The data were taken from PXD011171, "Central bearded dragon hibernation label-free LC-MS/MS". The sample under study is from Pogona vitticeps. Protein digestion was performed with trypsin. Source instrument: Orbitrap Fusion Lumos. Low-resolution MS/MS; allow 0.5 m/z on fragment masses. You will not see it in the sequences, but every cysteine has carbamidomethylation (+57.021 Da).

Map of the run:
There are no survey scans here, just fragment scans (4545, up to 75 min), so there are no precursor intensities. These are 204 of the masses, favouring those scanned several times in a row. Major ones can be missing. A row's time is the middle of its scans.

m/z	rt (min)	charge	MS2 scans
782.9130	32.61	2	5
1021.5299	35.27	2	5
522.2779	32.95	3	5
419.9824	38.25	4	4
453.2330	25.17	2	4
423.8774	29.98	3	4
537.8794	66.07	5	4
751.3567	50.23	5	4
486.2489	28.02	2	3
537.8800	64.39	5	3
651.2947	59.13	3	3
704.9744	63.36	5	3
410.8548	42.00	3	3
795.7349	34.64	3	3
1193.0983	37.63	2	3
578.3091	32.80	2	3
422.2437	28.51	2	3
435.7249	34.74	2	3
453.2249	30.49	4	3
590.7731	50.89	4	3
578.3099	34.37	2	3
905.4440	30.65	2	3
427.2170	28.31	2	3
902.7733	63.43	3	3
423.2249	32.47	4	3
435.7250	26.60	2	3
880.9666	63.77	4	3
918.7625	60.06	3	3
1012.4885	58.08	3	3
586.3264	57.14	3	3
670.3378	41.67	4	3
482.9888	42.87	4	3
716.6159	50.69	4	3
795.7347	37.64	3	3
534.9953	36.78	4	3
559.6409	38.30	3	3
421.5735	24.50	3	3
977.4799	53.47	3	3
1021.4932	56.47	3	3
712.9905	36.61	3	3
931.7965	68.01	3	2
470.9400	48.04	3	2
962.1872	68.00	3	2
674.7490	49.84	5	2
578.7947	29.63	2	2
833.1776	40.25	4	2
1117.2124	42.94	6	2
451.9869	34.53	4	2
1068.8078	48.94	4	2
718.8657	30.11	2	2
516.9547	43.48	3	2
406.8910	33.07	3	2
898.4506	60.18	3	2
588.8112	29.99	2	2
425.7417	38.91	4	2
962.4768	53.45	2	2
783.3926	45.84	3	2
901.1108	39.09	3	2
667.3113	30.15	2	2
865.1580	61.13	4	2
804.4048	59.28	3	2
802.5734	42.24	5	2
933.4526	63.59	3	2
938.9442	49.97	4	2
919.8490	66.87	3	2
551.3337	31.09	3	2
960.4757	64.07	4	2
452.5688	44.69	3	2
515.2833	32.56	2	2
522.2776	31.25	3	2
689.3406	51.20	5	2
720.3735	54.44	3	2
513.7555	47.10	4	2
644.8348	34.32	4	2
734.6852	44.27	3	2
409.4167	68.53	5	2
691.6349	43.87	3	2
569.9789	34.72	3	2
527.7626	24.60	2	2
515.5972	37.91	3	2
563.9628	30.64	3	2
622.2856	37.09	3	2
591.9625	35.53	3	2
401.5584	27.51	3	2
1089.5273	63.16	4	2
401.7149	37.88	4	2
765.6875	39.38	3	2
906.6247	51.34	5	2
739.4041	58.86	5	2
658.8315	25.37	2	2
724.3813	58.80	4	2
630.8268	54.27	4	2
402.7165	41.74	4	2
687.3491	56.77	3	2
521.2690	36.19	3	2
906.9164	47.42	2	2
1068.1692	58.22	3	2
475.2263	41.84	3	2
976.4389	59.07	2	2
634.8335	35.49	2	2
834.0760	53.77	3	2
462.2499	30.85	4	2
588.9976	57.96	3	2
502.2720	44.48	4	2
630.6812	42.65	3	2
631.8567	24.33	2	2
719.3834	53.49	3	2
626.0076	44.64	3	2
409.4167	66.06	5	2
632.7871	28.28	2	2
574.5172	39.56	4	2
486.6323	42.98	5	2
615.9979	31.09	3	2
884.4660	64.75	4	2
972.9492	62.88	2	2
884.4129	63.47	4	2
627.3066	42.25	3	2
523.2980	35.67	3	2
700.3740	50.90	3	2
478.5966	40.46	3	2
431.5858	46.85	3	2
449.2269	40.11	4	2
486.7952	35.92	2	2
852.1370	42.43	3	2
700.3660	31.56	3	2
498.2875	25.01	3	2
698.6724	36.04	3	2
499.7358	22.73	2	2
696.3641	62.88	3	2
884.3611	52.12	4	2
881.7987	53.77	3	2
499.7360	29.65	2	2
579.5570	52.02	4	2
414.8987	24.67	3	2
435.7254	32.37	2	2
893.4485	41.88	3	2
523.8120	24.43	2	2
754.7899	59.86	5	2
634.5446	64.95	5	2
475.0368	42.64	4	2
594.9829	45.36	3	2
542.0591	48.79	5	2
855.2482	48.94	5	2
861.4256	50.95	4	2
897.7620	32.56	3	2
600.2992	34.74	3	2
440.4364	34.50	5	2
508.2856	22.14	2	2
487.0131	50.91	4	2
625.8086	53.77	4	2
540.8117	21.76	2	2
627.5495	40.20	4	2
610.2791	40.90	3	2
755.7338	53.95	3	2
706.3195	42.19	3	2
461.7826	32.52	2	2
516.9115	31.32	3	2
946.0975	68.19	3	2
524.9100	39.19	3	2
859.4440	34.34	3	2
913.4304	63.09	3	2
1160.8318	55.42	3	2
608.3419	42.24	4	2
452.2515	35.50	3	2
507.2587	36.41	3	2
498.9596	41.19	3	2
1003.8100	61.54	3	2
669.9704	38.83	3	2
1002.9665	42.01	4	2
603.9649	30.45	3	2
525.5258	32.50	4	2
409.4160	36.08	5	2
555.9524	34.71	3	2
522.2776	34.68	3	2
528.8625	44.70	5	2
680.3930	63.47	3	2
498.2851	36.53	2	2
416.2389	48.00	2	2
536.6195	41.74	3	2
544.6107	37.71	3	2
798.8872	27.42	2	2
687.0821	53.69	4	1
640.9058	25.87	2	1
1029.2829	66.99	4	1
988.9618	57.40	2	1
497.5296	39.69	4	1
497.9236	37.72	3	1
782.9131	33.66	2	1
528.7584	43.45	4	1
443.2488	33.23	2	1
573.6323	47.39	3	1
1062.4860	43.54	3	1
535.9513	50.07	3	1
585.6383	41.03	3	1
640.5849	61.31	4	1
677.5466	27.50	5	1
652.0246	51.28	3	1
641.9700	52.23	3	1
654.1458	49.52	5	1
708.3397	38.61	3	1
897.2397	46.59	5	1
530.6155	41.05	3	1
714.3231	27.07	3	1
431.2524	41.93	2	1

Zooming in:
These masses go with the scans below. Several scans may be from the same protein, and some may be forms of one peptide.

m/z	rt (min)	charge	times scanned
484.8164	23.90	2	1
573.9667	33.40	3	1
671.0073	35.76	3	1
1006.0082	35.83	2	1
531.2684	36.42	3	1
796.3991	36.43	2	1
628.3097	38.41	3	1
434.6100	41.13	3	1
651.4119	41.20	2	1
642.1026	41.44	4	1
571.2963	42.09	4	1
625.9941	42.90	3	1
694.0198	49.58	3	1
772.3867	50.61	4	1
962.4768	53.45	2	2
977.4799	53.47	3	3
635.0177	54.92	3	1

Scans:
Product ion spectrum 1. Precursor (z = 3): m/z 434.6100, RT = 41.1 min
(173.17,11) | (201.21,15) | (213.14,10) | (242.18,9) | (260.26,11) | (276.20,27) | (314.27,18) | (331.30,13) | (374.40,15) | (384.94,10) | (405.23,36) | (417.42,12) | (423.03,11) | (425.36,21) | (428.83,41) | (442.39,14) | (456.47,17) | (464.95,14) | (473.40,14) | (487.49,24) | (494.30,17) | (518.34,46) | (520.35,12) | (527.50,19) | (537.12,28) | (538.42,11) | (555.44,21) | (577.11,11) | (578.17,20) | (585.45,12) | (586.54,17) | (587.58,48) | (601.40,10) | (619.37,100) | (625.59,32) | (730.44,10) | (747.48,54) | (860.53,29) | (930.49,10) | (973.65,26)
Peptide candidates:
- KTVLIKTIETR (confidence 99%)
From: Peripherin isoform X2 (PRPH, A0A6J0SYJ0)
Ions assigned:
276.20 → y2
405.23 → y3
518.34 → y4
619.37 → y5
747.48 → y6
374.40 → y6^2
860.53 → y7
973.65 → y8
487.49 → y8^2
537.12 → y9^2
587.58 → y10^2
442.39 → b4
555.44 → b5
601.40 → y5-H2O
730.44 → y6-NH3
213.14 → b2-NH3
425.36 → b4-NH3
538.42 → b5-NH3
428.83 → p-H2O^3

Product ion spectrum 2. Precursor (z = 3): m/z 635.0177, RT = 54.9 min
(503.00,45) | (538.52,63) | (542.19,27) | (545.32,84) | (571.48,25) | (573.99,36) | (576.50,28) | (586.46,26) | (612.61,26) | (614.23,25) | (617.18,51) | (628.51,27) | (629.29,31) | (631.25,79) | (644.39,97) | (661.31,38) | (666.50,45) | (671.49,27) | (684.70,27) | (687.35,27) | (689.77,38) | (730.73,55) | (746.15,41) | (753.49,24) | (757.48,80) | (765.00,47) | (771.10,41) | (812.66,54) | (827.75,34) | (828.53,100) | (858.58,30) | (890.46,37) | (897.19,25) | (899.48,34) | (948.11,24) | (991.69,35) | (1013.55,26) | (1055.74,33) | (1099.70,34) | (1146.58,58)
Peptide candidates:
- VRYLETQNAALVAELGR (confidence 99%)
From: Peripherin isoform X2 (PRPH, A0A6J0SYJ0)
Ions assigned:
545.32 → y5
644.39 → y6
757.48 → y7
828.53 → y8
899.48 → y9
1013.55 → y10
571.48 → y11^2
661.31 → b5
890.46 → b7
503.00 → b8^2
538.52 → b9^2
1146.58 → b10
573.99 → b10^2
629.29 → p-H2O^3

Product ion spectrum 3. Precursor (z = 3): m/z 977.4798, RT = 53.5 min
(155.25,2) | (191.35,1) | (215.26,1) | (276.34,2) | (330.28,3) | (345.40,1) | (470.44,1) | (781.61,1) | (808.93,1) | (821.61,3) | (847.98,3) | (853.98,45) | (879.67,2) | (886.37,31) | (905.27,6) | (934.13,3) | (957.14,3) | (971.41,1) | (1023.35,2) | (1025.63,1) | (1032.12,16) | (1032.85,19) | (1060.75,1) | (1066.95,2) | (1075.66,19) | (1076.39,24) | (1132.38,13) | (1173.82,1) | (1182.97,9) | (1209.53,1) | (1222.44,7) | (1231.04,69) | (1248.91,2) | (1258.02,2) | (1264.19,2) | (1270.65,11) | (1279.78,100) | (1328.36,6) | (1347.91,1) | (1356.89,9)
Peptide candidates:
- AFGPPPTLSPVSYSSSSSRFASASSAGATR (confidence 90%)
From: Peripherin isoform X2 (PRPH, A0A6J0SYJ0)
Ions assigned:
934.13 → y19^2
1032.12 → y21^2
1075.66 → y22^2
1132.38 → y23^2
1182.97 → y24^2
1231.04 → y25^2
1279.78 → y26^2
1356.89 → y28^2
330.28 → y3-NH3
1270.65 → y26-H2O^2

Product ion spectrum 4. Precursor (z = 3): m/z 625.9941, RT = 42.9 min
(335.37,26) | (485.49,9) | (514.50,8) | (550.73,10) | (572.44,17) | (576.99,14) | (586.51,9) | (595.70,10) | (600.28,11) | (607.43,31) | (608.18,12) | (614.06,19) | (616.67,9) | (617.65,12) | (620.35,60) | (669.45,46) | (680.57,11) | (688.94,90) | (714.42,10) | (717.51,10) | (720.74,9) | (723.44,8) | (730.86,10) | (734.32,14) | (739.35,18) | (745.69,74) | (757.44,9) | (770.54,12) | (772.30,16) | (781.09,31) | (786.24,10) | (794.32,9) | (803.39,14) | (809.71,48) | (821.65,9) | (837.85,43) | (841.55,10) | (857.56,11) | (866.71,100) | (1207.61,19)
Peptide candidates:
- GSGGGALYLRSSTPSAAAPR (confidence 99%)
From: Peripherin isoform X2 (PRPH, A0A6J0SYJ0)
Ions assigned:
485.49 → y5
572.44 → y6
669.45 → y7
335.37 → y7^2
770.54 → y8
857.56 → y9
550.73 → y11^2
688.94 → y13^2
745.69 → y14^2
781.09 → y15^2
809.71 → y16^2
837.85 → y17^2
866.71 → y18^2
1207.61 → b13
803.39 → b18^2
607.43 → y12^2 or y19^3
620.35 → p-H2O^3

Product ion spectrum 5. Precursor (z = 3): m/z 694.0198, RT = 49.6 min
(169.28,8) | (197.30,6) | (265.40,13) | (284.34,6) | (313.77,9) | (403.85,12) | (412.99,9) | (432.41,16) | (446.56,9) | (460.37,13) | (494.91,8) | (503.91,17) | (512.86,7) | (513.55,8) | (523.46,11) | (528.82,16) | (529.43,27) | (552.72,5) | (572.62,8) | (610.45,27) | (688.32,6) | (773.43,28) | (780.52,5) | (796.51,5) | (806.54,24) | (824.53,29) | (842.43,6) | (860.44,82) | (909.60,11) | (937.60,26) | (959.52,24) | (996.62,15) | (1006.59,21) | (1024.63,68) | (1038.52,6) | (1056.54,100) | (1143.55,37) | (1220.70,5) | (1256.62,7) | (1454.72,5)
Peptide candidates:
- RAFGPPPTLSPVSYSSSSSR (confidence 99%)
From: Peripherin isoform X2 (PRPH, A0A6J0SYJ0)
Ions assigned:
523.46 → y5
610.45 → y6
773.43 → y7
860.44 → y8
959.52 → y9
1056.54 → y10
528.82 → y10^2
1143.55 → y11
572.62 → y11^2
1256.62 → y12
1454.72 → y14
432.41 → b4
529.43 → b5
265.40 → b5^2
313.77 → b6^2
824.53 → b8
412.99 → b8^2
937.60 → b9
1024.63 → b10
512.86 → b10^2
1220.70 → b12
842.43 → y8-H2O
1038.52 → y10-H2O
806.54 → b8-H2O
403.85 → b8-H2O^2
460.37 → b9-H2O^2
1006.59 → b10-H2O
503.91 → b10-H2O^2
796.51 → a8
909.60 → a9
996.62 → a10
688.32 → p-H2O^3

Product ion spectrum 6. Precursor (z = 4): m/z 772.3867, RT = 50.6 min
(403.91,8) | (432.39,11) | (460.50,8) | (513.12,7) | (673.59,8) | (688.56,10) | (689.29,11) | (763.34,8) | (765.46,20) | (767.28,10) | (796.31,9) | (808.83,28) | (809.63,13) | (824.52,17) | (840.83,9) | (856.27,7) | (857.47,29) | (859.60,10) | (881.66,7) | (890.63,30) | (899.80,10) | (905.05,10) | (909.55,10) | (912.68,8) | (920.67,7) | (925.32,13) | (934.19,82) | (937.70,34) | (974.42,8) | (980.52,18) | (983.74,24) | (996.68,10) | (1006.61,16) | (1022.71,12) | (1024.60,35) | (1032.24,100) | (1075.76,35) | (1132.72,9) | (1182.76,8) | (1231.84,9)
Against scan 3, this peptide measures about 156.10 Da heavier. The peaks in common include that scan's y19^2, y21^2, y22^2 and y24^2.
Peptide candidates:
- RAFGPPPTLSPVSYSSSSSRFASASSAGATR (confidence 90%)
From: Peripherin isoform X2 (PRPH, A0A6J0SYJ0)
Ions assigned:
765.46 → y16^2
808.83 → y17^2
890.63 → y18^2
934.19 → y19^2
983.74 → y20^2
1032.24 → y21^2
1075.76 → y22^2
1182.76 → y24^2
905.05 → y28^3
432.39 → b4
824.52 → b8
937.70 → b9
1024.60 → b10
513.12 → b10^2
881.66 → y18-H2O^2
920.67 → b9-NH3
1006.61 → b10-H2O
1022.71 → b20-H2O^2
996.68 → a10

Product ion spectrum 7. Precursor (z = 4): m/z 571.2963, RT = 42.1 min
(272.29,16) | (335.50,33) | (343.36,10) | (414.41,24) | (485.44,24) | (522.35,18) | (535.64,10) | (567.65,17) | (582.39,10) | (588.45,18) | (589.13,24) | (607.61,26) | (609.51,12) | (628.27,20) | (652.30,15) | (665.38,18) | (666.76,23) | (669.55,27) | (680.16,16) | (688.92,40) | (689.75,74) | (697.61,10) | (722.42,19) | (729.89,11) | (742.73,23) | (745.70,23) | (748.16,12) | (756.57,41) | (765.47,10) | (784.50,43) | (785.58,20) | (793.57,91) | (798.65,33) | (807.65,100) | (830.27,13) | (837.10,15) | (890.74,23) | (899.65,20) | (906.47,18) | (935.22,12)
Against scan 4, the neutral mass is about 406.20 Da heavier. The peaks in common include that scan's y5, y7, y7^2, y13^2 and y14^2.
Peptide candidates:
- SYRGSGGGALYLRSSTPSAAAPR (confidence 99%)
From: Peripherin isoform X2 (PRPH, A0A6J0SYJ0)
Ions assigned:
272.29 → y2
343.36 → y3
414.41 → y4
485.44 → y5
669.55 → y7
335.50 → y7^2
607.61 → y12^2
688.92 → y13^2
745.70 → y14^2
665.38 → b7
722.42 → b8
793.57 → b9
906.47 → b10
535.64 → b11^2
807.65 → b16^2
899.65 → b18^2
935.22 → b19^2
680.16 → y13-H2O^2
748.16 → b15-H2O^2
798.65 → b16-H2O^2
890.74 → b18-H2O^2
765.47 → a9

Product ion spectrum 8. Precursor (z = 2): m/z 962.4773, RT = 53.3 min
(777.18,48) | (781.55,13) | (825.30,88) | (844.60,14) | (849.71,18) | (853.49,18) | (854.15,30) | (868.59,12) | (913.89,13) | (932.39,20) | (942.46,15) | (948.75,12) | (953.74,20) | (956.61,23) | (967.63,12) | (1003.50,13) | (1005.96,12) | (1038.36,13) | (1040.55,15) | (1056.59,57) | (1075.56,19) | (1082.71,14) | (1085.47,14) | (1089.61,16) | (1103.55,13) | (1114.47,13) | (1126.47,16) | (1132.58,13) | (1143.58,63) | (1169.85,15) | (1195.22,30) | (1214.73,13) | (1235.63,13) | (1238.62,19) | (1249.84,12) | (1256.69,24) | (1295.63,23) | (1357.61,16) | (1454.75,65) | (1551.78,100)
Relative to scan 5, the neutral mass is about 156.10 Da lighter. The peaks in common include scan 5's y10, y11, y12 and y14. Moved by the same mass: scan 5's b9 to 781.55 (b8 here), b10 to 868.59 (b9 here).
Peptide candidates:
- AFGPPPTLSPVSYSSSSSR (confidence 90%)
From: Peripherin isoform X2 (PRPH, A0A6J0SYJ0)
Ions assigned:
1056.59 → y10
1143.58 → y11
1256.69 → y12
1357.61 → y13
1454.75 → y14
1551.78 → y15
825.30 → y16^2
853.49 → y17^2
781.55 → b8
868.59 → b9
942.46 → y9-NH3
1238.62 → y12-H2O
953.74 → p-H2O^2

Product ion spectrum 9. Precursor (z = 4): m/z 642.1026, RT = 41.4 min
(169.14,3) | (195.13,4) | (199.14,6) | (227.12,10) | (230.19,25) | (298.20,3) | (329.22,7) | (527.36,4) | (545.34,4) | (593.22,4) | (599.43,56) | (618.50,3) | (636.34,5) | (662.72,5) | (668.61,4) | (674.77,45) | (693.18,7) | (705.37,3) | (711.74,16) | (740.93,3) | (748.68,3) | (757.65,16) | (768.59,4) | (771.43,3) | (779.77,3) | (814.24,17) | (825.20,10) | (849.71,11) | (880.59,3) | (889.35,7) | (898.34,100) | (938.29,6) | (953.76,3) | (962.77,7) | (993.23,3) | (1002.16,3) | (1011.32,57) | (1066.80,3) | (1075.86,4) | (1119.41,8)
Peptide candidates:
- TQVSEPEPAIETHTSTRKTVLIK (confidence 90%)
From: Peripherin isoform X2 (PRPH, A0A6J0SYJ0)
Ions assigned:
757.65 → y13^2
814.24 → y14^2
849.71 → y15^2
898.34 → y16^2
599.43 → y16^3
962.77 → y17^2
1011.32 → y18^2
674.77 → y18^3
1075.86 → y19^2
1119.41 → y20^2
230.19 → b2
329.22 → b3
545.34 → b5
771.43 → b7
748.68 → y13-H2O^2
953.76 → y17-H2O^2
1002.16 → y18-H2O^2
1066.80 → y19-H2O^2
711.74 → y19-H2O^3
527.36 → b5-H2O

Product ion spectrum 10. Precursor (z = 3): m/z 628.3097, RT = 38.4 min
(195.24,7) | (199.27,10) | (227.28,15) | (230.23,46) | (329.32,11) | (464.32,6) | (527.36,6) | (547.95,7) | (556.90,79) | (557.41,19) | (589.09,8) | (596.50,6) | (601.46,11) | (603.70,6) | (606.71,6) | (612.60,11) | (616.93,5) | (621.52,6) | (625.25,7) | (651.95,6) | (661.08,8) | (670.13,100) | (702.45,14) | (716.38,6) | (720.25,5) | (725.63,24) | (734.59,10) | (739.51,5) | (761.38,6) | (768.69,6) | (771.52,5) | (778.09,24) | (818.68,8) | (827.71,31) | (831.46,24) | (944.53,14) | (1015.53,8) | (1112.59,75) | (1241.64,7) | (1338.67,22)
Relative to scan 9, the neutral mass is about 682.47 Da lighter. The peaks in common include scan 9's b2, b3 and b7. Shifted by that mass, divided by the ion's charge: scan 9's y16^2 to 556.90 (y10^2 here), y17^2 to 621.52 (y11^2 here), y18^2 to 670.13 (y12^2 here), y19^2 to 734.59 (y13^2 here), y20^2 to 778.09 (y14^2 here).
Peptide candidates:
- TQVSEPEPAIETHTSTR (confidence 99%)
From: Peripherin isoform X2 (PRPH, A0A6J0SYJ0)
Ions assigned:
464.32 → y4
601.46 → y5
702.45 → y6
831.46 → y7
944.53 → y8
1015.53 → y9
1112.59 → y10
556.90 → y10^2
1241.64 → y11
621.52 → y11^2
1338.67 → y12
670.13 → y12^2
734.59 → y13^2
778.09 → y14^2
827.71 → y15^2
230.23 → b2
329.32 → b3
771.52 → b7
547.95 → y10-H2O^2
612.60 → y11-H2O^2
661.08 → y12-H2O^2
725.63 → y13-H2O^2
818.68 → y15-H2O^2
625.25 → b6-NH3

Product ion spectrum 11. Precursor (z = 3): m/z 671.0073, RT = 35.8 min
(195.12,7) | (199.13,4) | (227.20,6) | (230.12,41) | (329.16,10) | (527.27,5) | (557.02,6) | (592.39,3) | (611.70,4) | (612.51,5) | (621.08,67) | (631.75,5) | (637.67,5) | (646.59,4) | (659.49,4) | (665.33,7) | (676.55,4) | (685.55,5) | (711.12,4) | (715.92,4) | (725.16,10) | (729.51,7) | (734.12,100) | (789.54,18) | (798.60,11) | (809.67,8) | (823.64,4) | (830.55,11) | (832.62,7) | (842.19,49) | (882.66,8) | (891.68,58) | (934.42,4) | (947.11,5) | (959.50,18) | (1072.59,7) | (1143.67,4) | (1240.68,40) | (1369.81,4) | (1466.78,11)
Against scan 10, the neutral mass is about 128.09 Da heavier. Recurring here: scan 10's b2 and b3. Moved by the same mass: scan 10's y4 to 592.39 (y5 here), y5 to 729.51 (y6 here), y6 to 830.55 (y7 here), y7 to 959.50 (y8 here), y8 to 1072.59 (y9 here).
Peptide candidates:
- TQVSEPEPAIETHTSTRK (confidence 99%)
From: Peripherin isoform X2 (PRPH, A0A6J0SYJ0)
Ions assigned:
592.39 → y5
729.51 → y6
830.55 → y7
959.50 → y8
1072.59 → y9
1143.67 → y10
1240.68 → y11
621.08 → y11^2
1369.81 → y12
685.55 → y12^2
1466.78 → y13
734.12 → y13^2
798.60 → y14^2
842.19 → y15^2
891.68 → y16^2
637.67 → y17^3
230.12 → b2
329.16 → b3
676.55 → y12-H2O^2
725.16 → y13-H2O^2
789.54 → y14-H2O^2
882.66 → y16-H2O^2
665.33 → p-H2O^3

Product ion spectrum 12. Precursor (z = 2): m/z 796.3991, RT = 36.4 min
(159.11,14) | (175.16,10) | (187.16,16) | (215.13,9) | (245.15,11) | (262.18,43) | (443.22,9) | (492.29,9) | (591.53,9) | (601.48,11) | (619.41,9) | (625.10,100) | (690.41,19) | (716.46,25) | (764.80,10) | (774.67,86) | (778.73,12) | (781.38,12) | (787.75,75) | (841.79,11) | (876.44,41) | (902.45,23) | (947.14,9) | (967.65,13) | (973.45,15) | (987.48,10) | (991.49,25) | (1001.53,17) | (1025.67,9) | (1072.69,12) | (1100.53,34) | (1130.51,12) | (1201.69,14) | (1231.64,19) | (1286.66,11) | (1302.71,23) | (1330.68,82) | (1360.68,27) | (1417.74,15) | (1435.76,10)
Peptide candidates:
- TIETRDGEVVTESR (confidence 99%)
From: Peripherin isoform X2 (PRPH, A0A6J0SYJ0)
Ions assigned:
175.16 → y1
262.18 → y2
492.29 → y4
591.53 → y5
690.41 → y6
876.44 → y8
991.49 → y9
625.10 → y11^2
215.13 → b2
716.46 → b6
902.45 → b8
1001.53 → b9
1100.53 → b10
1201.69 → b11
1330.68 → b12
1417.74 → b13
245.15 → y2-NH3
973.45 → y9-H2O
1130.51 → y10-NH3
1231.64 → y11-NH3
1360.68 → y12-NH3
187.16 → a2
1302.71 → a12
601.48 → b5 or b11^2
787.75 → p-H2O^2

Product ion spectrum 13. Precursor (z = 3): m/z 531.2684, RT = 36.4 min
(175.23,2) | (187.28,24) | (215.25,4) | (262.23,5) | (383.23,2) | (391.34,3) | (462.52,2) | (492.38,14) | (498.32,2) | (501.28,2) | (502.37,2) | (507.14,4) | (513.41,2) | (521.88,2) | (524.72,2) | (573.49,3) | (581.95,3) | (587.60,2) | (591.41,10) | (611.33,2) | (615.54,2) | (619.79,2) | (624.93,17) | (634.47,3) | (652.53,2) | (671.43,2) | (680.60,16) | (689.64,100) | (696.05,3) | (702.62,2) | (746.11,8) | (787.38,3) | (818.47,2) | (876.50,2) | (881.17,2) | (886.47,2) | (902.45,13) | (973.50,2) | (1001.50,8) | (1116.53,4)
The same neutral mass as scan 12, at another charge and at about the same time. Recurring here: that scan's b8, b9, y1, y2, y4, y5, y8 and y11^2.
Peptide candidates:
- TIETRDGEVVTESR (confidence 99%)
From: Peripherin isoform X2 (PRPH, A0A6J0SYJ0)
Ions assigned:
175.23 → y1
262.23 → y2
391.34 → y3
492.38 → y4
591.41 → y5
876.50 → y8
624.93 → y11^2
689.64 → y12^2
746.11 → y13^2
215.25 → b2
902.45 → b8
1001.50 → b9
501.28 → b9^2
680.60 → y12-H2O^2
187.28 → a2

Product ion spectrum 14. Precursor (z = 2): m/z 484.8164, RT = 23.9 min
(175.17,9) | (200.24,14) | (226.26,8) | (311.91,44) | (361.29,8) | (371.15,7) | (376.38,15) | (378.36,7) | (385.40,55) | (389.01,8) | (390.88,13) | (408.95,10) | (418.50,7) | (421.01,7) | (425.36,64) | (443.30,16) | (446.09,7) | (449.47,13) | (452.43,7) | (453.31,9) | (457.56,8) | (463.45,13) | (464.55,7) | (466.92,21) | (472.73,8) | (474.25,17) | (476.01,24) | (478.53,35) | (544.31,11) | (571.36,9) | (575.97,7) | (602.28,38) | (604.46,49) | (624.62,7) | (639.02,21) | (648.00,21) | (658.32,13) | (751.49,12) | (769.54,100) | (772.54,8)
Peptide candidates:
- AKPKTPKAK (confidence 80%)
From: Histone H1-like (LOC110081856, A0A6J0U403), if the peptide is right
Ions assigned:
443.30 → y4
544.31 → y5
769.54 → y7
385.40 → y7^2
449.47 → y8^2
200.24 → b2
425.36 → b4
751.49 → b7
376.38 → b7^2 or y7-H2O^2
476.01 → p-H2O^2

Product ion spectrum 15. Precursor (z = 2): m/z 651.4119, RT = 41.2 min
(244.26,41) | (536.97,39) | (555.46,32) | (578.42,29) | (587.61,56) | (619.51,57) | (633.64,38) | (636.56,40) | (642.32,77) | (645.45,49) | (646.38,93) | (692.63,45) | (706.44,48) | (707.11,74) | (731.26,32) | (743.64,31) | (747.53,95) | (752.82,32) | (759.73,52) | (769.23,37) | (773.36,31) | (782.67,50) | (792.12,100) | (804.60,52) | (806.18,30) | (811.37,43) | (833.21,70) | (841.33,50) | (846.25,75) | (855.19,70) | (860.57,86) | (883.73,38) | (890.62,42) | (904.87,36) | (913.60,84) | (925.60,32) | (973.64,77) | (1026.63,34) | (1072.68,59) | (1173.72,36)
The same neutral mass as scan 1, at another charge and at about the same time. The peaks in common include scan 1's b5, y5, y6, y7, y8, y9^2 and y10^2.
Peptide candidates:
- KTVLIKTIETR (confidence 99%)
From: Peripherin isoform X2 (PRPH, A0A6J0SYJ0)
Ions assigned:
619.51 → y5
747.53 → y6
860.57 → y7
973.64 → y8
1072.68 → y9
536.97 → y9^2
1173.72 → y10
587.61 → y10^2
555.46 → b5
1026.63 → b9
578.42 → y10-H2O^2
642.32 → p-H2O^2

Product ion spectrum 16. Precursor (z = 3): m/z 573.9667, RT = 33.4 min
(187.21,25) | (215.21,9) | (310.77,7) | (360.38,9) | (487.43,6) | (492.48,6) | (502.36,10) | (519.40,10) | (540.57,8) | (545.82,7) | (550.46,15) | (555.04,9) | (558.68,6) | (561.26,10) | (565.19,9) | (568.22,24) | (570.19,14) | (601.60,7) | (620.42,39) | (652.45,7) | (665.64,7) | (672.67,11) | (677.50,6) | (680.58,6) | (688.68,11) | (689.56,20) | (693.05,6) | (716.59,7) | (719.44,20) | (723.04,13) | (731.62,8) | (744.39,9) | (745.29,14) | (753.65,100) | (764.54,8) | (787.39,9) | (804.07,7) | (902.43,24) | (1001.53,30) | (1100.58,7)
Relative to scan 12, the neutral mass is about 128.09 Da heavier. The peaks in common include scan 12's b2, b6, b8, b9 and b10. Shifted by that mass, divided by the ion's charge: that scan's y4 to 620.42 (y5 here), y5 to 719.44 (y6 here), y11^2 to 688.68 (y12^2 here).
Peptide candidates:
- TIETRDGEVVTESRK (confidence 99%)
From: Peripherin isoform X2 (PRPH, A0A6J0SYJ0)
Ions assigned:
519.40 → y4
620.42 → y5
719.44 → y6
360.38 → y6^2
688.68 → y12^2
753.65 → y13^2
540.57 → y14^3
215.21 → b2
716.59 → b6
902.43 → b8
1001.53 → b9
1100.58 → b10
601.60 → b11^2
787.39 → b14^2
502.36 → y4-NH3
744.39 → y13-H2O^2
492.48 → b9-H2O^2
187.21 → a2
568.22 → p-H2O^3

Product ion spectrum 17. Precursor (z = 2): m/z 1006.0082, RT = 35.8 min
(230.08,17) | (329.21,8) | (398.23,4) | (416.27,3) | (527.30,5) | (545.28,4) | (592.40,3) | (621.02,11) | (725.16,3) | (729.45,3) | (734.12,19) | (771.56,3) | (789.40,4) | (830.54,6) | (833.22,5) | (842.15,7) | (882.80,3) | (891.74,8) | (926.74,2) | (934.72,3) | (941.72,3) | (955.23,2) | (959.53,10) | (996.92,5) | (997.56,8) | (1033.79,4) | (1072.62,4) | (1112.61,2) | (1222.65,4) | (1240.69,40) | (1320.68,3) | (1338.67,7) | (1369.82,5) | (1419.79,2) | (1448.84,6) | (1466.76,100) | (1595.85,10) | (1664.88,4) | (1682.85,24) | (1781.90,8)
Same neutral mass as scan 11, in a different charge state and at about the same time. Recurring here: that scan's y9, y11, y11^2, y12, y13, y13^2, y15^2 and y16^2.
Peptide candidates:
- TQVSEPEPAIETHTSTRK (confidence 99%)
From: Peripherin isoform X2 (PRPH, A0A6J0SYJ0)
Ions assigned:
592.40 → y5
729.45 → y6
830.54 → y7
959.53 → y8
1072.62 → y9
1240.69 → y11
621.02 → y11^2
1369.82 → y12
1466.76 → y13
734.12 → y13^2
1595.85 → y14
1682.85 → y15
842.15 → y15^2
1781.90 → y16
891.74 → y16^2
230.08 → b2
329.21 → b3
416.27 → b4
545.28 → b5
771.56 → b7
1419.79 → b13
1222.65 → y11-H2O
1448.84 → y13-H2O
789.40 → y14-H2O^2
1664.88 → y15-H2O
398.23 → b4-H2O
527.30 → b5-H2O

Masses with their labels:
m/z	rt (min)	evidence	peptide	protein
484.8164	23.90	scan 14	AKPKTPKAK (uncertain)	Histone H1-like (A0A6J0U403), if the peptide is right
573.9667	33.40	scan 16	TIETRDGEVVTESRK	PRPH
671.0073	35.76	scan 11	TQVSEPEPAIETHTSTRK	PRPH
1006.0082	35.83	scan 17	TQVSEPEPAIETHTSTRK	PRPH
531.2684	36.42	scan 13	TIETRDGEVVTESR	PRPH
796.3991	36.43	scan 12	TIETRDGEVVTESR	PRPH
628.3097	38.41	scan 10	TQVSEPEPAIETHTSTR	PRPH
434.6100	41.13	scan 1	KTVLIKTIETR	PRPH
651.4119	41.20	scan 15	KTVLIKTIETR	PRPH
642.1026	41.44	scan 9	TQVSEPEPAIETHTSTRKTVLIK	PRPH
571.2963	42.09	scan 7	SYRGSGGGALYLRSSTPSAAAPR	PRPH
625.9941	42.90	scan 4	GSGGGALYLRSSTPSAAAPR	PRPH
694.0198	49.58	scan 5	RAFGPPPTLSPVSYSSSSSR	PRPH
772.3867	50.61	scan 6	RAFGPPPTLSPVSYSSSSSRFASASSAGATR	PRPH
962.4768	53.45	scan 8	AFGPPPTLSPVSYSSSSSR	PRPH
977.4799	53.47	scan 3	AFGPPPTLSPVSYSSSSSRFASASSAGATR	PRPH
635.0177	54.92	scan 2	VRYLETQNAALVAELGR	PRPH

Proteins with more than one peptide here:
- Scans 1, 2, 3, 4, 5, 6, 7, 8, 9, 10, 11, 12, 13, 15, 16 and 17: 13 peptides of Peripherin isoform X2 (PRPH, A0A6J0SYJ0). These scans cover residues 11-41, 54-76, 122-138 and 427-464 of its 472 residues.